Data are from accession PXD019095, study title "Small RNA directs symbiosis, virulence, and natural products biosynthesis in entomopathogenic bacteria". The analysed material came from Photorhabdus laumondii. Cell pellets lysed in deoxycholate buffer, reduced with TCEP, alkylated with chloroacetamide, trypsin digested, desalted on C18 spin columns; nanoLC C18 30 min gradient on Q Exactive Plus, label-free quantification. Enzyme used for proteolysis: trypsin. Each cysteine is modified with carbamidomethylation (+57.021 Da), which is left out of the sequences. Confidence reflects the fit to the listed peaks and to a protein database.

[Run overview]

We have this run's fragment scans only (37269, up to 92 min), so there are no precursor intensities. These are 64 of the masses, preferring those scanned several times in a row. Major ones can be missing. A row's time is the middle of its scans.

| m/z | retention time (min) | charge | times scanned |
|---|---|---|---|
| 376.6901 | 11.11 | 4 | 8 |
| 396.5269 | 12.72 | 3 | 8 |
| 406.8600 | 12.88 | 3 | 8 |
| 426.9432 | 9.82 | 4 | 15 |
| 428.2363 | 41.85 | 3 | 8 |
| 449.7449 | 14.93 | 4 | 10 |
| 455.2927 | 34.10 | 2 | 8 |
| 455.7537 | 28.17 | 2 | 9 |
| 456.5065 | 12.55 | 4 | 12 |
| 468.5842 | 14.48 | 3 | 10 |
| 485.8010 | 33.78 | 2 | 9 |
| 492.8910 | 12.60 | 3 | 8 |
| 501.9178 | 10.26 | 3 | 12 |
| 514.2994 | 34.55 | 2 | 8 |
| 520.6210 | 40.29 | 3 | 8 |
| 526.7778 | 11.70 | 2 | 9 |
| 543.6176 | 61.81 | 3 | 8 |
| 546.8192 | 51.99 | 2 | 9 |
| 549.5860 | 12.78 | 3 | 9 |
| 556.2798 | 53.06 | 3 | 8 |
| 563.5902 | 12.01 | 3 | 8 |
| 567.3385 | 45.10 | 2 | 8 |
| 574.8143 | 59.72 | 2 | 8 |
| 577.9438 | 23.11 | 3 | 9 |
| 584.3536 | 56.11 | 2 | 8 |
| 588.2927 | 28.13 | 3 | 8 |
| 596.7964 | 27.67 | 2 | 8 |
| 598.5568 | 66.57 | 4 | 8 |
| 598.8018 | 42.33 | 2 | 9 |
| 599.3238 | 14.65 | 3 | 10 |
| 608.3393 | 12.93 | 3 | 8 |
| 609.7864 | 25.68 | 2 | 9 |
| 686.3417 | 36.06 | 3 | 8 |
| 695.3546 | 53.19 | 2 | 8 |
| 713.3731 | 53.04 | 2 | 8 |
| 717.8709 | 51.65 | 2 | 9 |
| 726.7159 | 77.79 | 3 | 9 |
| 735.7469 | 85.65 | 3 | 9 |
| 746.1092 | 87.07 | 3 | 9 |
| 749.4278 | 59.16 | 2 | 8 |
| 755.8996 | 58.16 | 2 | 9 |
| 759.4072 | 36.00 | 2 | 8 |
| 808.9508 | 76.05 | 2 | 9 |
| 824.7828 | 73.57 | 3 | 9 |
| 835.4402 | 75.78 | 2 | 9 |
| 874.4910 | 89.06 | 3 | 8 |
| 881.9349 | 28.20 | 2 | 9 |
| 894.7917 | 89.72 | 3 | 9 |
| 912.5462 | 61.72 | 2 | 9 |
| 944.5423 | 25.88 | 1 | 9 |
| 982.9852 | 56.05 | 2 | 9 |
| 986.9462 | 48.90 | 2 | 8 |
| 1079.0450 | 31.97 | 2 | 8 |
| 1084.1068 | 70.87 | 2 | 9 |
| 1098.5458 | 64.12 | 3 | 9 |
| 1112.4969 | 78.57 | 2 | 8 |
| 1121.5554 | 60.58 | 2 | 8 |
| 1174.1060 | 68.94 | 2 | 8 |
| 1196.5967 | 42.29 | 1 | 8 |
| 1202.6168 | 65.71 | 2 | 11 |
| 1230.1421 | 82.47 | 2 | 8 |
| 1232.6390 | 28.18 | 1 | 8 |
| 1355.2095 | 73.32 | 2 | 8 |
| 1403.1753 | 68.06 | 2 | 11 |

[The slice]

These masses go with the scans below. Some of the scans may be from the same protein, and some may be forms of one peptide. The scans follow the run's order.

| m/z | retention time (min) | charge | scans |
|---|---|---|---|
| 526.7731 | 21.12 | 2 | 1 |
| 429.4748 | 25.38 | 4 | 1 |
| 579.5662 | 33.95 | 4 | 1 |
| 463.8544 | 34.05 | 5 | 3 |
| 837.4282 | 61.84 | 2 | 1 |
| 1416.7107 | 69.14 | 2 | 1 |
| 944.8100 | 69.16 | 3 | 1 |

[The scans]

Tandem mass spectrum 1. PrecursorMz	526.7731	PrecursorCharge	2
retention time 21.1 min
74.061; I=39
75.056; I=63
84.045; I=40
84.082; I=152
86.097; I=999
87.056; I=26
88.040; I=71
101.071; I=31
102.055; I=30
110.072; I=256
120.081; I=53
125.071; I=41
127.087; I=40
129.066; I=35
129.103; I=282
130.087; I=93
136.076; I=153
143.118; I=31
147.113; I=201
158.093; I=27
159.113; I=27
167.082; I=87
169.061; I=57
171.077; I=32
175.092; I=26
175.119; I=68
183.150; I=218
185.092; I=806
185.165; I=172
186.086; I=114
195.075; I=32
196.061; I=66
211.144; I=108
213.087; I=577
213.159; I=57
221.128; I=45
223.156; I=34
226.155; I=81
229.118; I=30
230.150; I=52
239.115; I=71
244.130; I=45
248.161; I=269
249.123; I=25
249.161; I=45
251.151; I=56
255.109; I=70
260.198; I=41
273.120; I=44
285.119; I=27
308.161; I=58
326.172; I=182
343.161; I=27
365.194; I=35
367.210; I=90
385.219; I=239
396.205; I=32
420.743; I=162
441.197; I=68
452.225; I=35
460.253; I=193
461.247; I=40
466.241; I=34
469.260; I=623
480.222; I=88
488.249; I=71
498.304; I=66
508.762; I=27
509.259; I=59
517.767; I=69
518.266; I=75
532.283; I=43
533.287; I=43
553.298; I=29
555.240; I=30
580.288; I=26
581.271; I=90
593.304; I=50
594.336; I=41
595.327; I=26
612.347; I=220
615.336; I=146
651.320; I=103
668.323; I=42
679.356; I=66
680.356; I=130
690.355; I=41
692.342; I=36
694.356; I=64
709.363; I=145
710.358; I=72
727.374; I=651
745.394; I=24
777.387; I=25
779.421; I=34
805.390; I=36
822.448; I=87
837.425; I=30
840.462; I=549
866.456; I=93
Peak assignments:
imm. L/I: 86.097
a2: 185.092
y6: 727.374
y8²⁺: 469.260
b2: 213.087
y7: 840.462
y1-H2O: 129.103
y2: 248.161
imm. H: 110.072
y3: 385.219
y5: 612.347
int(PL-CO): 183.150
y1: 147.113
y8-H2O²⁺: 460.253
b3: 326.172
imm. K-NH3: 84.082
y6-H2O: 709.363
int(PL): 211.144
y1-NH3: 130.087
y3-H2O: 367.210
int(DNLH): 480.222
y7-H2O: 822.448
parent-H2O²⁺+i: 518.266
y6-H2O+i: 710.358
a1: 88.040
int(HT): 239.115
parent-H2O²⁺: 517.767
b4: 441.197
y4: 498.304
b3-H2O: 308.161
int(LH): 251.151
y2-H2O: 230.150
y2+i: 249.161
b6: 668.323
y5-H2O: 594.336
int(PLDNLH): 690.355
imm. T: 74.061
b7: 805.390
int(NLH): 365.194
int(LH-CO): 223.156
int(NLHT): 466.241
b2-H2O: 195.075
b5: 555.240
int(LD): 229.118
int(PLDNL): 553.298
int(LDN): 343.161
imm. N: 87.056
a7: 777.387
Candidates, best first: {"DPLDNLHTK": 0.99}

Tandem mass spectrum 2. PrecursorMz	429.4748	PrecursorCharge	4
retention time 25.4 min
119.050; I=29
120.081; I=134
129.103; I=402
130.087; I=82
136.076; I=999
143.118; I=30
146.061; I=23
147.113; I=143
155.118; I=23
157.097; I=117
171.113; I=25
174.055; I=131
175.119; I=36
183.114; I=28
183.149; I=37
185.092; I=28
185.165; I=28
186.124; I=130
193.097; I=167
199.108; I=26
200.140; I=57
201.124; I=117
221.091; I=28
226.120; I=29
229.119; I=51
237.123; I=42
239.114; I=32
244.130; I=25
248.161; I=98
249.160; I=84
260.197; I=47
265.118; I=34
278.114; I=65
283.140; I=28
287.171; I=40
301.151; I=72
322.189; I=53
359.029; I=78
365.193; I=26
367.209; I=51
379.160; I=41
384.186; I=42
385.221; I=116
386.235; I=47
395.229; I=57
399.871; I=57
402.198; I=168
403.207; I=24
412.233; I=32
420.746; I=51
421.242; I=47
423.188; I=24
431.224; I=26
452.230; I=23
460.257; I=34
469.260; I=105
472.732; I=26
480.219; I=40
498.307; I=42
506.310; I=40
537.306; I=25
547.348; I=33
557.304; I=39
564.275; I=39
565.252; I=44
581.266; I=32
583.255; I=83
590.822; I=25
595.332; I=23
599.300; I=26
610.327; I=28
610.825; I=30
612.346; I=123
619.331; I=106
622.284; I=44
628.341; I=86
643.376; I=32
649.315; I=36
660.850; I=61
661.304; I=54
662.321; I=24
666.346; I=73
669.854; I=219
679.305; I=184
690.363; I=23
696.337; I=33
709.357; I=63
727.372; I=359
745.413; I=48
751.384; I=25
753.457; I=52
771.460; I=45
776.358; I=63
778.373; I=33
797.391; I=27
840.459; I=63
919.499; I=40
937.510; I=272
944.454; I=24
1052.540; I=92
Relative to scan 1, this peptide measures about 662.34 Da heavier. The peaks in common include scan 1's y1, y2, y3, y4, y5, y6, y7 and y8²⁺.
Peak assignments:
imm. Y: 136.076
a2: 129.103
y6: 727.372
y8: 937.510
y12²⁺: 669.854
int(TGKD): 402.198
int(GY-CO): 193.097
y1: 147.113
a3: 186.124
y5: 612.346
int(LD-CO): 201.124
b2: 157.097
y3: 385.221
y11²⁺: 619.331
y8²⁺: 469.260
y2: 248.161
y9: 1052.540
y1-NH3: 130.087
int(GKD): 301.151
int(GGY): 278.114
y7: 840.459
y6-H2O: 709.357
y12-H2O²⁺: 660.850
y3-H2O: 367.209
int(LD): 229.119
int(YT-CO): 237.123
y4: 498.307
int(GGYT): 379.160
int(DNLH): 480.219
int(TGK): 287.171
y8-H2O: 919.499
int(YT): 265.118
y8-H2O²⁺: 460.257
b8: 778.373
int(HT): 239.114
y11-H2O²⁺+i: 610.825
int(GY): 221.091
y11-H2O²⁺: 610.327
int(NLH): 365.193
y13²⁺: 751.384
y10²⁺: 590.822
int(KD): 244.130
int(TGKD)+i: 403.207
int(PLDNLH): 690.363
Candidates, best first: {"VGGYTGKDPLDNLHTK": 0.99}

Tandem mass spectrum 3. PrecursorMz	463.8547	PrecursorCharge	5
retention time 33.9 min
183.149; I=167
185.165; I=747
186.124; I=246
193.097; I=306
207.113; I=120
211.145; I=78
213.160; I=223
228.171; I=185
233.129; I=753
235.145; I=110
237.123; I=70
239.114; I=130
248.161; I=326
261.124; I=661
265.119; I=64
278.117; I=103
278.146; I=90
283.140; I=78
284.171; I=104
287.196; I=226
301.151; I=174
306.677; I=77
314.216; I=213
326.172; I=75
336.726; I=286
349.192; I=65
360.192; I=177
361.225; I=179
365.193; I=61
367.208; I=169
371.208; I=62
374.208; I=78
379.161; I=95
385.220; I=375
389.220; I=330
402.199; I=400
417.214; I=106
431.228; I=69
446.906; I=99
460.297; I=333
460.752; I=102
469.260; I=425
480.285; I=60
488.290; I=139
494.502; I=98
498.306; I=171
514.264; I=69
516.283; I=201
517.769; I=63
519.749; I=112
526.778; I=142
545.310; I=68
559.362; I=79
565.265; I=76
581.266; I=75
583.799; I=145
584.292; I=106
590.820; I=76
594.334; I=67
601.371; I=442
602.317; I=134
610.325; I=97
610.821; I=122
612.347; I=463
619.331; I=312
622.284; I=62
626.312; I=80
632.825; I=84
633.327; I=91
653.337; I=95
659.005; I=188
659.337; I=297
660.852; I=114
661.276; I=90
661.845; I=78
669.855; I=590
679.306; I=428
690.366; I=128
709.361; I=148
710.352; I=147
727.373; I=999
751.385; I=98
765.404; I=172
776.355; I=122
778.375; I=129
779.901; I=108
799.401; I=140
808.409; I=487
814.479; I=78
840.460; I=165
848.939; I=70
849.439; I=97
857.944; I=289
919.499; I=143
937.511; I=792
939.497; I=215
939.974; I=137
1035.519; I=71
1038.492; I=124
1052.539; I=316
Relative to scan 2, the neutral mass is about 600.37 Da heavier. Recurring here: that scan's y7, y8, y8²⁺, y9, y10²⁺, y11²⁺, y12²⁺ and y13²⁺.
Peak assignments:
y6: 727.373
y8: 937.511
int(PY-CO): 233.129
a2: 185.165
int(PY): 261.124
y12²⁺: 669.855
y15²⁺: 808.409
y5: 612.347
b5: 601.371
y8²⁺: 469.260
int(TGKD): 402.199
y3: 385.220
int(KPY): 389.220
y2: 248.161
y9: 1052.539
y11²⁺: 619.331
y18³⁺+i: 659.337
y16²⁺: 857.944
int(GK): 186.124
b2: 213.160
y18³⁺: 659.005
int(VK): 228.171
int(PYV): 360.192
int(GKD): 301.151
y4: 498.306
y3-H2O: 367.208
y7: 840.460
y6-H2O: 709.361
y6-NH3: 710.352
y8-H2O: 919.499
y9²⁺: 526.778
y15-H2O²⁺: 799.401
int(VKPY): 488.290
int(HT): 239.114
int(PLDNLH): 690.366
y11-NH3²⁺: 610.821
y12-H2O²⁺: 660.852
y14²⁺: 779.901
int(PYVG): 417.214
int(GGY): 278.117
y12³⁺: 446.906
y13²⁺: 751.385
y16-H2O²⁺+i: 849.439
y11-H2O²⁺: 610.325
int(GGYT): 379.161
b8: 814.479
b4-NH3²⁺: 211.145
y5²⁺: 306.677
y10²⁺: 590.820
int(DPL): 326.172
y9-NH3: 1035.519
int(YT-CO): 237.123
y16-H2O²⁺: 848.939
y5-H2O: 594.334
int(YT): 265.119
y9-H2O²⁺: 517.769
int(NLH): 365.193
Candidates, best first: {"LVKPYVGGYTGKDPLDNLHTK": 0.99}

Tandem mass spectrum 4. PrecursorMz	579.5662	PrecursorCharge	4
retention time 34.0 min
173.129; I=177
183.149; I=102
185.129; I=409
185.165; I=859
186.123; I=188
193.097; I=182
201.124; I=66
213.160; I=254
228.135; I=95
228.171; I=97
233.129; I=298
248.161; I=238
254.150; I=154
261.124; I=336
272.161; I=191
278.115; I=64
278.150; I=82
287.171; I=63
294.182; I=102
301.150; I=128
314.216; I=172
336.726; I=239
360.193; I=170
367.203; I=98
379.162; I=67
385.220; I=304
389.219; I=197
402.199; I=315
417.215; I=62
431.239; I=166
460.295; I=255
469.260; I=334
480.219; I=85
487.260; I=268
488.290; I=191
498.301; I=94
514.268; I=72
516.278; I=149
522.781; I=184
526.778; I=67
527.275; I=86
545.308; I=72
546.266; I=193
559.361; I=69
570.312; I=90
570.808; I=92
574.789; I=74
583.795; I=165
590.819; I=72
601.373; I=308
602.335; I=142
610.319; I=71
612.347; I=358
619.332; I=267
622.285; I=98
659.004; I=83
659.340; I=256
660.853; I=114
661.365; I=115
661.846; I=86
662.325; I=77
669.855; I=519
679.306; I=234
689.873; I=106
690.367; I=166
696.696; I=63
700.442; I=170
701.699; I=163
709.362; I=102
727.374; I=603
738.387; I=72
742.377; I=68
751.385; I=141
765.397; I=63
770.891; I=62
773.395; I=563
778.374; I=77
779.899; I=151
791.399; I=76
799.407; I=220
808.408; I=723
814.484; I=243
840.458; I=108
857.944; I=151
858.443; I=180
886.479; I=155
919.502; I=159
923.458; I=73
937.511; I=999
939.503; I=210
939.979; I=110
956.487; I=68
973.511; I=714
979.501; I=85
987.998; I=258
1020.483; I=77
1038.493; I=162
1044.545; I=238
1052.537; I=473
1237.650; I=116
Same neutral mass as scan 3, in a different charge state and at about the same time. Shared peaks include that scan's y10²⁺, y11²⁺, y12²⁺, y13²⁺, y14²⁺, y15²⁺, y16²⁺ and y18³⁺.
Peak assignments:
y8: 937.511
a2: 185.165
y15²⁺: 808.408
y6: 727.374
y12²⁺: 669.855
y9: 1052.537
y5: 612.347
int(PY): 261.124
y8²⁺: 469.260
int(TGKD): 402.199
b5: 601.373
y3: 385.220
int(PY-CO): 233.129
y11²⁺: 619.332
y18²⁺: 987.998
b2: 213.160
b8: 814.484
y2: 248.161
y15-H2O²⁺: 799.407
int(KPY): 389.219
int(VKPY): 488.290
int(GK): 186.123
y16²⁺+i: 858.443
int(PYV): 360.193
b6: 700.442
int(PLDNLH): 690.367
y19³⁺: 701.699
y8-H2O: 919.502
y14²⁺: 779.899
y16²⁺: 857.944
y13²⁺: 751.385
int(GKD): 301.150
y11: 1237.650
y12-H2O²⁺+i: 661.365
y12-H2O²⁺: 660.853
y7: 840.458
b13²⁺: 689.873
y6-H2O: 709.362
y3-H2O: 367.203
int(VK): 228.171
int(NL): 228.135
y4: 498.301
y9²⁺+i: 527.275
int(DNLH): 480.219
y18³⁺: 659.004
y10²⁺: 590.819
y13-H2O²⁺: 742.377
y9²⁺: 526.778
int(GGYT): 379.162
int(GGY): 278.115
int(TGK): 287.171
y14-H2O²⁺: 770.891
int(PYVG): 417.215
Candidates, best first: {"LVKPYVGGYTGKDPLDNLHTK": 0.99}
Probable co-eluting peptide: LASLNIDHFK (2+, m/z 579.32): b2 185.129, b3 272.161, y2 294.182, y3 431.239, y4 546.266, y6 773.395, y7 886.479, y8 973.511, y9 1044.545

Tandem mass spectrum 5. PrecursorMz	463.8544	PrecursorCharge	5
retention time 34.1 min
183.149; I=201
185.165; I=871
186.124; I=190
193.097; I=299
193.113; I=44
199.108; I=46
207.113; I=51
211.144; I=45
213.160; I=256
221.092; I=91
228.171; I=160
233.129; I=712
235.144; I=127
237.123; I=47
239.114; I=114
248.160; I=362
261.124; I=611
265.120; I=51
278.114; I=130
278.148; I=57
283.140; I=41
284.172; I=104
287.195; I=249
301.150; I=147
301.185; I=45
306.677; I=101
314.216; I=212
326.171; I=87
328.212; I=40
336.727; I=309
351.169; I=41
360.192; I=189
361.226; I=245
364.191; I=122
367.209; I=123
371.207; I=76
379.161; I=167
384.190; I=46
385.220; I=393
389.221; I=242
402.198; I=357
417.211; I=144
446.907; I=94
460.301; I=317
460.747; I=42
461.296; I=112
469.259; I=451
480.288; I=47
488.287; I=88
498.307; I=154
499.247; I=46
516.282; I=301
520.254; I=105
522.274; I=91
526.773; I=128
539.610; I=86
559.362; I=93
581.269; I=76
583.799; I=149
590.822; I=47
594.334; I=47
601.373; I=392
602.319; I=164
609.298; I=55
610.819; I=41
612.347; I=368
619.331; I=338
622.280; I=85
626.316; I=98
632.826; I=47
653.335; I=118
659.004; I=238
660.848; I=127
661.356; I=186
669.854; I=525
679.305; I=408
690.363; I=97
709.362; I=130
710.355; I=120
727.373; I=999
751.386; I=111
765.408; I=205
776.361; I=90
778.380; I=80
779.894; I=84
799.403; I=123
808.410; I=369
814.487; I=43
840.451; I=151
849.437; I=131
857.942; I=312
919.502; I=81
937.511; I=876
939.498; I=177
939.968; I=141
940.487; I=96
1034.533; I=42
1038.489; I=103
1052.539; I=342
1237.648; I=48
Same neutral mass as scan 4, in a different charge state and at about the same time. Recurring here: that scan's y11, y11²⁺, y12²⁺, y13²⁺, y14²⁺, y15²⁺, y16²⁺ and y18³⁺.
Peak assignments:
y6: 727.373
y8: 937.511
a2: 185.165
int(PY-CO): 233.129
int(PY): 261.124
y12²⁺: 669.854
y8²⁺: 469.259
y3: 385.220
b5: 601.373
y15²⁺: 808.410
y5: 612.347
y2: 248.160
int(TGKD): 402.198
y9: 1052.539
y11²⁺: 619.331
y16²⁺: 857.942
int(GY-CO): 193.097
b2: 213.160
int(KPY): 389.221
y18³⁺: 659.004
int(GK): 186.124
int(PYV): 360.192
y12-H2O²⁺+i: 661.356
int(GGYT): 379.161
int(VK): 228.171
y4: 498.307
y7: 840.451
int(GKD): 301.150
int(PYVG): 417.211
y16-NH3²⁺: 849.437
y6-H2O: 709.362
int(GGY): 278.114
y9²⁺: 526.773
y12-H2O²⁺: 660.848
y3-H2O: 367.209
y15-H2O²⁺: 799.403
y6²⁺: 364.191
y6-H2O+i: 710.355
int(HT): 239.114
y13²⁺: 751.386
y5²⁺: 306.677
int(PLDNLH): 690.363
y12³⁺: 446.907
int(GY): 221.092
int(VKPY): 488.287
int(DPL): 326.171
y14²⁺: 779.894
y8-H2O: 919.502
int(YT): 265.120
y11: 1237.648
y4-H2O: 480.288
y5-H2O: 594.334
y10²⁺: 590.822
int(YT-CO): 237.123
b4-NH3²⁺: 211.144
b5²⁺: 301.185
y3²⁺: 193.113
b8: 814.487
y8-NH3²⁺: 460.747
y11-NH3²⁺: 610.819
Candidates, best first: {"LVKPYVGGYTGKDPLDNLHTK": 0.99}

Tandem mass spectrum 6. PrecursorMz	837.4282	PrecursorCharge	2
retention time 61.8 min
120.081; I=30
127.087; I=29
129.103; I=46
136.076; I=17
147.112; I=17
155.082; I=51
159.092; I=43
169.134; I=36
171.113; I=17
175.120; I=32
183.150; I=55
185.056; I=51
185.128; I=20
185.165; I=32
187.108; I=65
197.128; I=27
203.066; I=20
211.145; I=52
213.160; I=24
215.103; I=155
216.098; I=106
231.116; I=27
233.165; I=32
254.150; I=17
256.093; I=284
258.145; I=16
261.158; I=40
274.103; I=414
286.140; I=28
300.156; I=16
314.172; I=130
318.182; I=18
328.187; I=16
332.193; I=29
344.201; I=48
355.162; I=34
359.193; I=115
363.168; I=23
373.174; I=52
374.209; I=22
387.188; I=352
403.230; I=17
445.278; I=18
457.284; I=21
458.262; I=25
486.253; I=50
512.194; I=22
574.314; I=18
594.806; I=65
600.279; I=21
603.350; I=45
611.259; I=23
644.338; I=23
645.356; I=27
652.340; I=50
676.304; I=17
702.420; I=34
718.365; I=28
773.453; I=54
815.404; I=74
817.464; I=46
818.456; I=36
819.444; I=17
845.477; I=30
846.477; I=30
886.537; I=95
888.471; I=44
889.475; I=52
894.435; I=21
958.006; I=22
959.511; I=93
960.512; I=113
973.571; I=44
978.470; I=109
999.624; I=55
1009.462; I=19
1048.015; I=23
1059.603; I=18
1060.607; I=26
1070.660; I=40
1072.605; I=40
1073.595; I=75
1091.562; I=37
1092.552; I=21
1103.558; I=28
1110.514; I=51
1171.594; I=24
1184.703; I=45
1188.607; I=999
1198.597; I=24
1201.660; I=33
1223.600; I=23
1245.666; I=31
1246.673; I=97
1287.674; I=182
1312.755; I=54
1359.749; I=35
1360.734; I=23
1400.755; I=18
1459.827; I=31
Peak assignments:
y9: 1188.607
b3: 274.103
b4: 387.188
b3-H2O: 256.093
y10: 1287.674
a4: 359.193
y7: 978.470
int(NT): 216.098
y6: 815.404
y9²⁺: 594.806
int(PL-CO): 183.150
int(PL): 211.145
b2-H2O: 185.056
b5: 486.253
y5: 652.340
y8: 1091.562
int(VP-CO): 169.134
y1: 175.120
int(IV-CO): 185.165
int(VP): 197.128
a5: 458.262
int(IV): 213.160
y10²⁺: 644.338
int(PLY): 374.209
y8+i: 1092.552
b2: 203.066
int(AI): 185.128
y11: 1400.755
imm. Y: 136.076
Candidates, best first: {"DSAIVPLYYYVNTR": 0.99}

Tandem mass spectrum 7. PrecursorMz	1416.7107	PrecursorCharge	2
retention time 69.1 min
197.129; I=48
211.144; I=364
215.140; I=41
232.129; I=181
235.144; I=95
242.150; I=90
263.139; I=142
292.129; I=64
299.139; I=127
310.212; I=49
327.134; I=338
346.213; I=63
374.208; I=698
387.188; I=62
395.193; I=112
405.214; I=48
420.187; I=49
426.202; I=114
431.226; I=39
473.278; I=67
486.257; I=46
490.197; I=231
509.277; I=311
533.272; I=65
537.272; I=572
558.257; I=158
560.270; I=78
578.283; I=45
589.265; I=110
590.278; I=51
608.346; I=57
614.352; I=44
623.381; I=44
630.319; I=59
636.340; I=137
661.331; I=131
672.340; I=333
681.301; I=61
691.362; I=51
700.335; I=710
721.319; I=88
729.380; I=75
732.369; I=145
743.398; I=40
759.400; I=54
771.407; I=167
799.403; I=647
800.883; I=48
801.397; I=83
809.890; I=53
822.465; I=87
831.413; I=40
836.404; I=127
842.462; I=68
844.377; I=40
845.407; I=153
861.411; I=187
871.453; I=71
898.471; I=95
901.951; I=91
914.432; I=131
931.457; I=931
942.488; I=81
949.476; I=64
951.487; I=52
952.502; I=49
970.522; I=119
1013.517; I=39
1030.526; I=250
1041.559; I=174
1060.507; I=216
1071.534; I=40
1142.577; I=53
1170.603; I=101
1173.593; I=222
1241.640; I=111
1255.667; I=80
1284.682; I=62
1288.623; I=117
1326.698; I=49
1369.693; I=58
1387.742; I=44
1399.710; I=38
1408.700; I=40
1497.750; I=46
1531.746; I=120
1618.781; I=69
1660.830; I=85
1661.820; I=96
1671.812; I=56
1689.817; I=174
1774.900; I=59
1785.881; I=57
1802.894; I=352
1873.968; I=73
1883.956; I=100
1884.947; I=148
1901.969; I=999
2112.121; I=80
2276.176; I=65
Peak assignments:
b18: 1901.969
y7: 931.457
int(PLYYY): 700.335
int(PLY): 374.208
int(PLYYYV): 799.403
int(PLYY): 537.272
int(PL): 211.144
b17: 1802.894
int(YY): 327.134
y8: 1030.526
int(YYY): 490.197
b11: 1173.593
b10: 1060.507
b8: 861.411
y2: 232.129
b16: 1689.817
y4: 558.257
b16²⁺: 845.407
b18-NH3: 1884.947
b7: 732.369
int(VY): 263.139
b6: 661.331
b9-H2O: 914.432
b16-H2O²⁺: 836.404
int(YY-CO): 299.139
b14: 1531.746
b12: 1288.623
int(YYV): 426.202
y3: 395.193
int(YYYV): 589.265
b18-H2O: 1883.956
a16: 1661.820
int(VY-CO): 235.144
b17²⁺: 901.951
b3: 242.150
y5: 721.319
b15-H2O²⁺+i: 801.397
b18-H2O²⁺: 942.488
a18: 1873.968
b15: 1618.781
int(VPLY): 473.278
b5: 533.272
int(YQ): 292.129
int(DSAI): 387.188
a17: 1774.900
b17-NH3: 1785.881
b16-H2O: 1671.812
b15²⁺: 809.890
b18²⁺: 951.487
int(YYYV)+i: 590.278
int(IVP): 310.212
int(YQQ): 420.187
int(VP): 197.129
b15-H2O²⁺: 800.883
b4: 405.214
Candidates, best first: {"AAVYQQAEAQLDKDSAIVPLYYYVN": 0.99}

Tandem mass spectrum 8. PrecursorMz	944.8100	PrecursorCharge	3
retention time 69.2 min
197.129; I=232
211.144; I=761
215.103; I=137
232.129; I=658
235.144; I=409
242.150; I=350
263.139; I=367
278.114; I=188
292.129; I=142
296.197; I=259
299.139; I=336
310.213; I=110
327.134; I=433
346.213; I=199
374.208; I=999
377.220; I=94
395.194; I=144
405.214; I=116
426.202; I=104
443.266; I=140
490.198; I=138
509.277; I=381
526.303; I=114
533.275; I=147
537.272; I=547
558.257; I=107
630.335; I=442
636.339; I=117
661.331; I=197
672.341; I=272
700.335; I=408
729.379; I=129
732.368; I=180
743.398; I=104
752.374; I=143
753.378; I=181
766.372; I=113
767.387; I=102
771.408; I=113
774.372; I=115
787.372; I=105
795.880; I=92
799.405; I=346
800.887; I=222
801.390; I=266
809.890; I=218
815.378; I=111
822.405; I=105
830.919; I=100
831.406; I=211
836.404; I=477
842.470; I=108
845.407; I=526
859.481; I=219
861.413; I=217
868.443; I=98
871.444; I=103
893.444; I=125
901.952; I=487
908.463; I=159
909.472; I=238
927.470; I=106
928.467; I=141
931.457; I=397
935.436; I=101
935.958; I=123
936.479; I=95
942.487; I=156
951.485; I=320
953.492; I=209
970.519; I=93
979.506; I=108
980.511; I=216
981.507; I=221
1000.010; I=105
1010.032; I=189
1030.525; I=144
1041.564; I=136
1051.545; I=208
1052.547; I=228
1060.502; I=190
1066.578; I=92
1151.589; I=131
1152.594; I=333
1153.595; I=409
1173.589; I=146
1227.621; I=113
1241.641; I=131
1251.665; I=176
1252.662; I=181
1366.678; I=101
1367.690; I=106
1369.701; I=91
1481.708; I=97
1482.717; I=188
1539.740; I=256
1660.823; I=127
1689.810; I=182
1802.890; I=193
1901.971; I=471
The same neutral mass as scan 7, in a different charge state and at about the same time. The peaks in common include scan 7's b17²⁺, b18, b18²⁺, y2, y3, y4, y7 and y8.
Peak assignments:
int(PLY): 374.208
y2: 232.129
int(PLYY): 537.272
b16²⁺: 845.407
b17²⁺: 901.952
b16-H2O²⁺: 836.404
b18: 1901.971
int(PLYYY): 700.335
y7: 931.457
b3: 242.150
int(PLYYYV): 799.405
b18²⁺: 951.485
b15-H2O²⁺+i: 801.390
b15-H2O²⁺: 800.887
b15²⁺: 809.890
b8: 861.413
b6: 661.331
b17: 1802.890
b10: 1060.502
b16: 1689.810
b7: 732.368
b18-H2O²⁺: 942.487
b5: 533.275
b11: 1173.589
y3: 395.194
y8: 1030.525
int(YYY): 490.198
y2-NH3: 215.103
b17-NH3²⁺: 893.444
b4: 405.214
b14²⁺: 766.372
int(IVP): 310.213
y4: 558.257
b19²⁺: 1000.010
int(YYV): 426.202
a4: 377.220
Candidates, best first: {"AAVYQQAEAQLDKDSAIVPLYYYVN": 0.99}

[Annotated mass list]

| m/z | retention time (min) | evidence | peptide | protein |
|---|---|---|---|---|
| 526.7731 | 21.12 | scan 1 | DPLDNLHTK | oppA |
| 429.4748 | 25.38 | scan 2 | VGGYTGKDPLDNLHTK | oppA |
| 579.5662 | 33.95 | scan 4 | LVKPYVGGYTGKDPLDNLHTK | oppA |
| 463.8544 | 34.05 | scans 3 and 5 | LVKPYVGGYTGKDPLDNLHTK | oppA |
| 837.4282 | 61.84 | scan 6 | DSAIVPLYYYVNTR | oppA |
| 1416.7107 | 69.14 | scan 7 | AAVYQQAEAQLDKDSAIVPLYYYVN | oppA |
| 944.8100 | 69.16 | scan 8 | AAVYQQAEAQLDKDSAIVPLYYYVN | oppA |

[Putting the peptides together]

- Scans 1, 2, 3, 4, 5, 6, 7 and 8: 5 peptides of Periplasmic oligopeptide-binding protein OppA (oppA, A0A6L9JM17). These scans cover residues 492-539 of its 546 residues.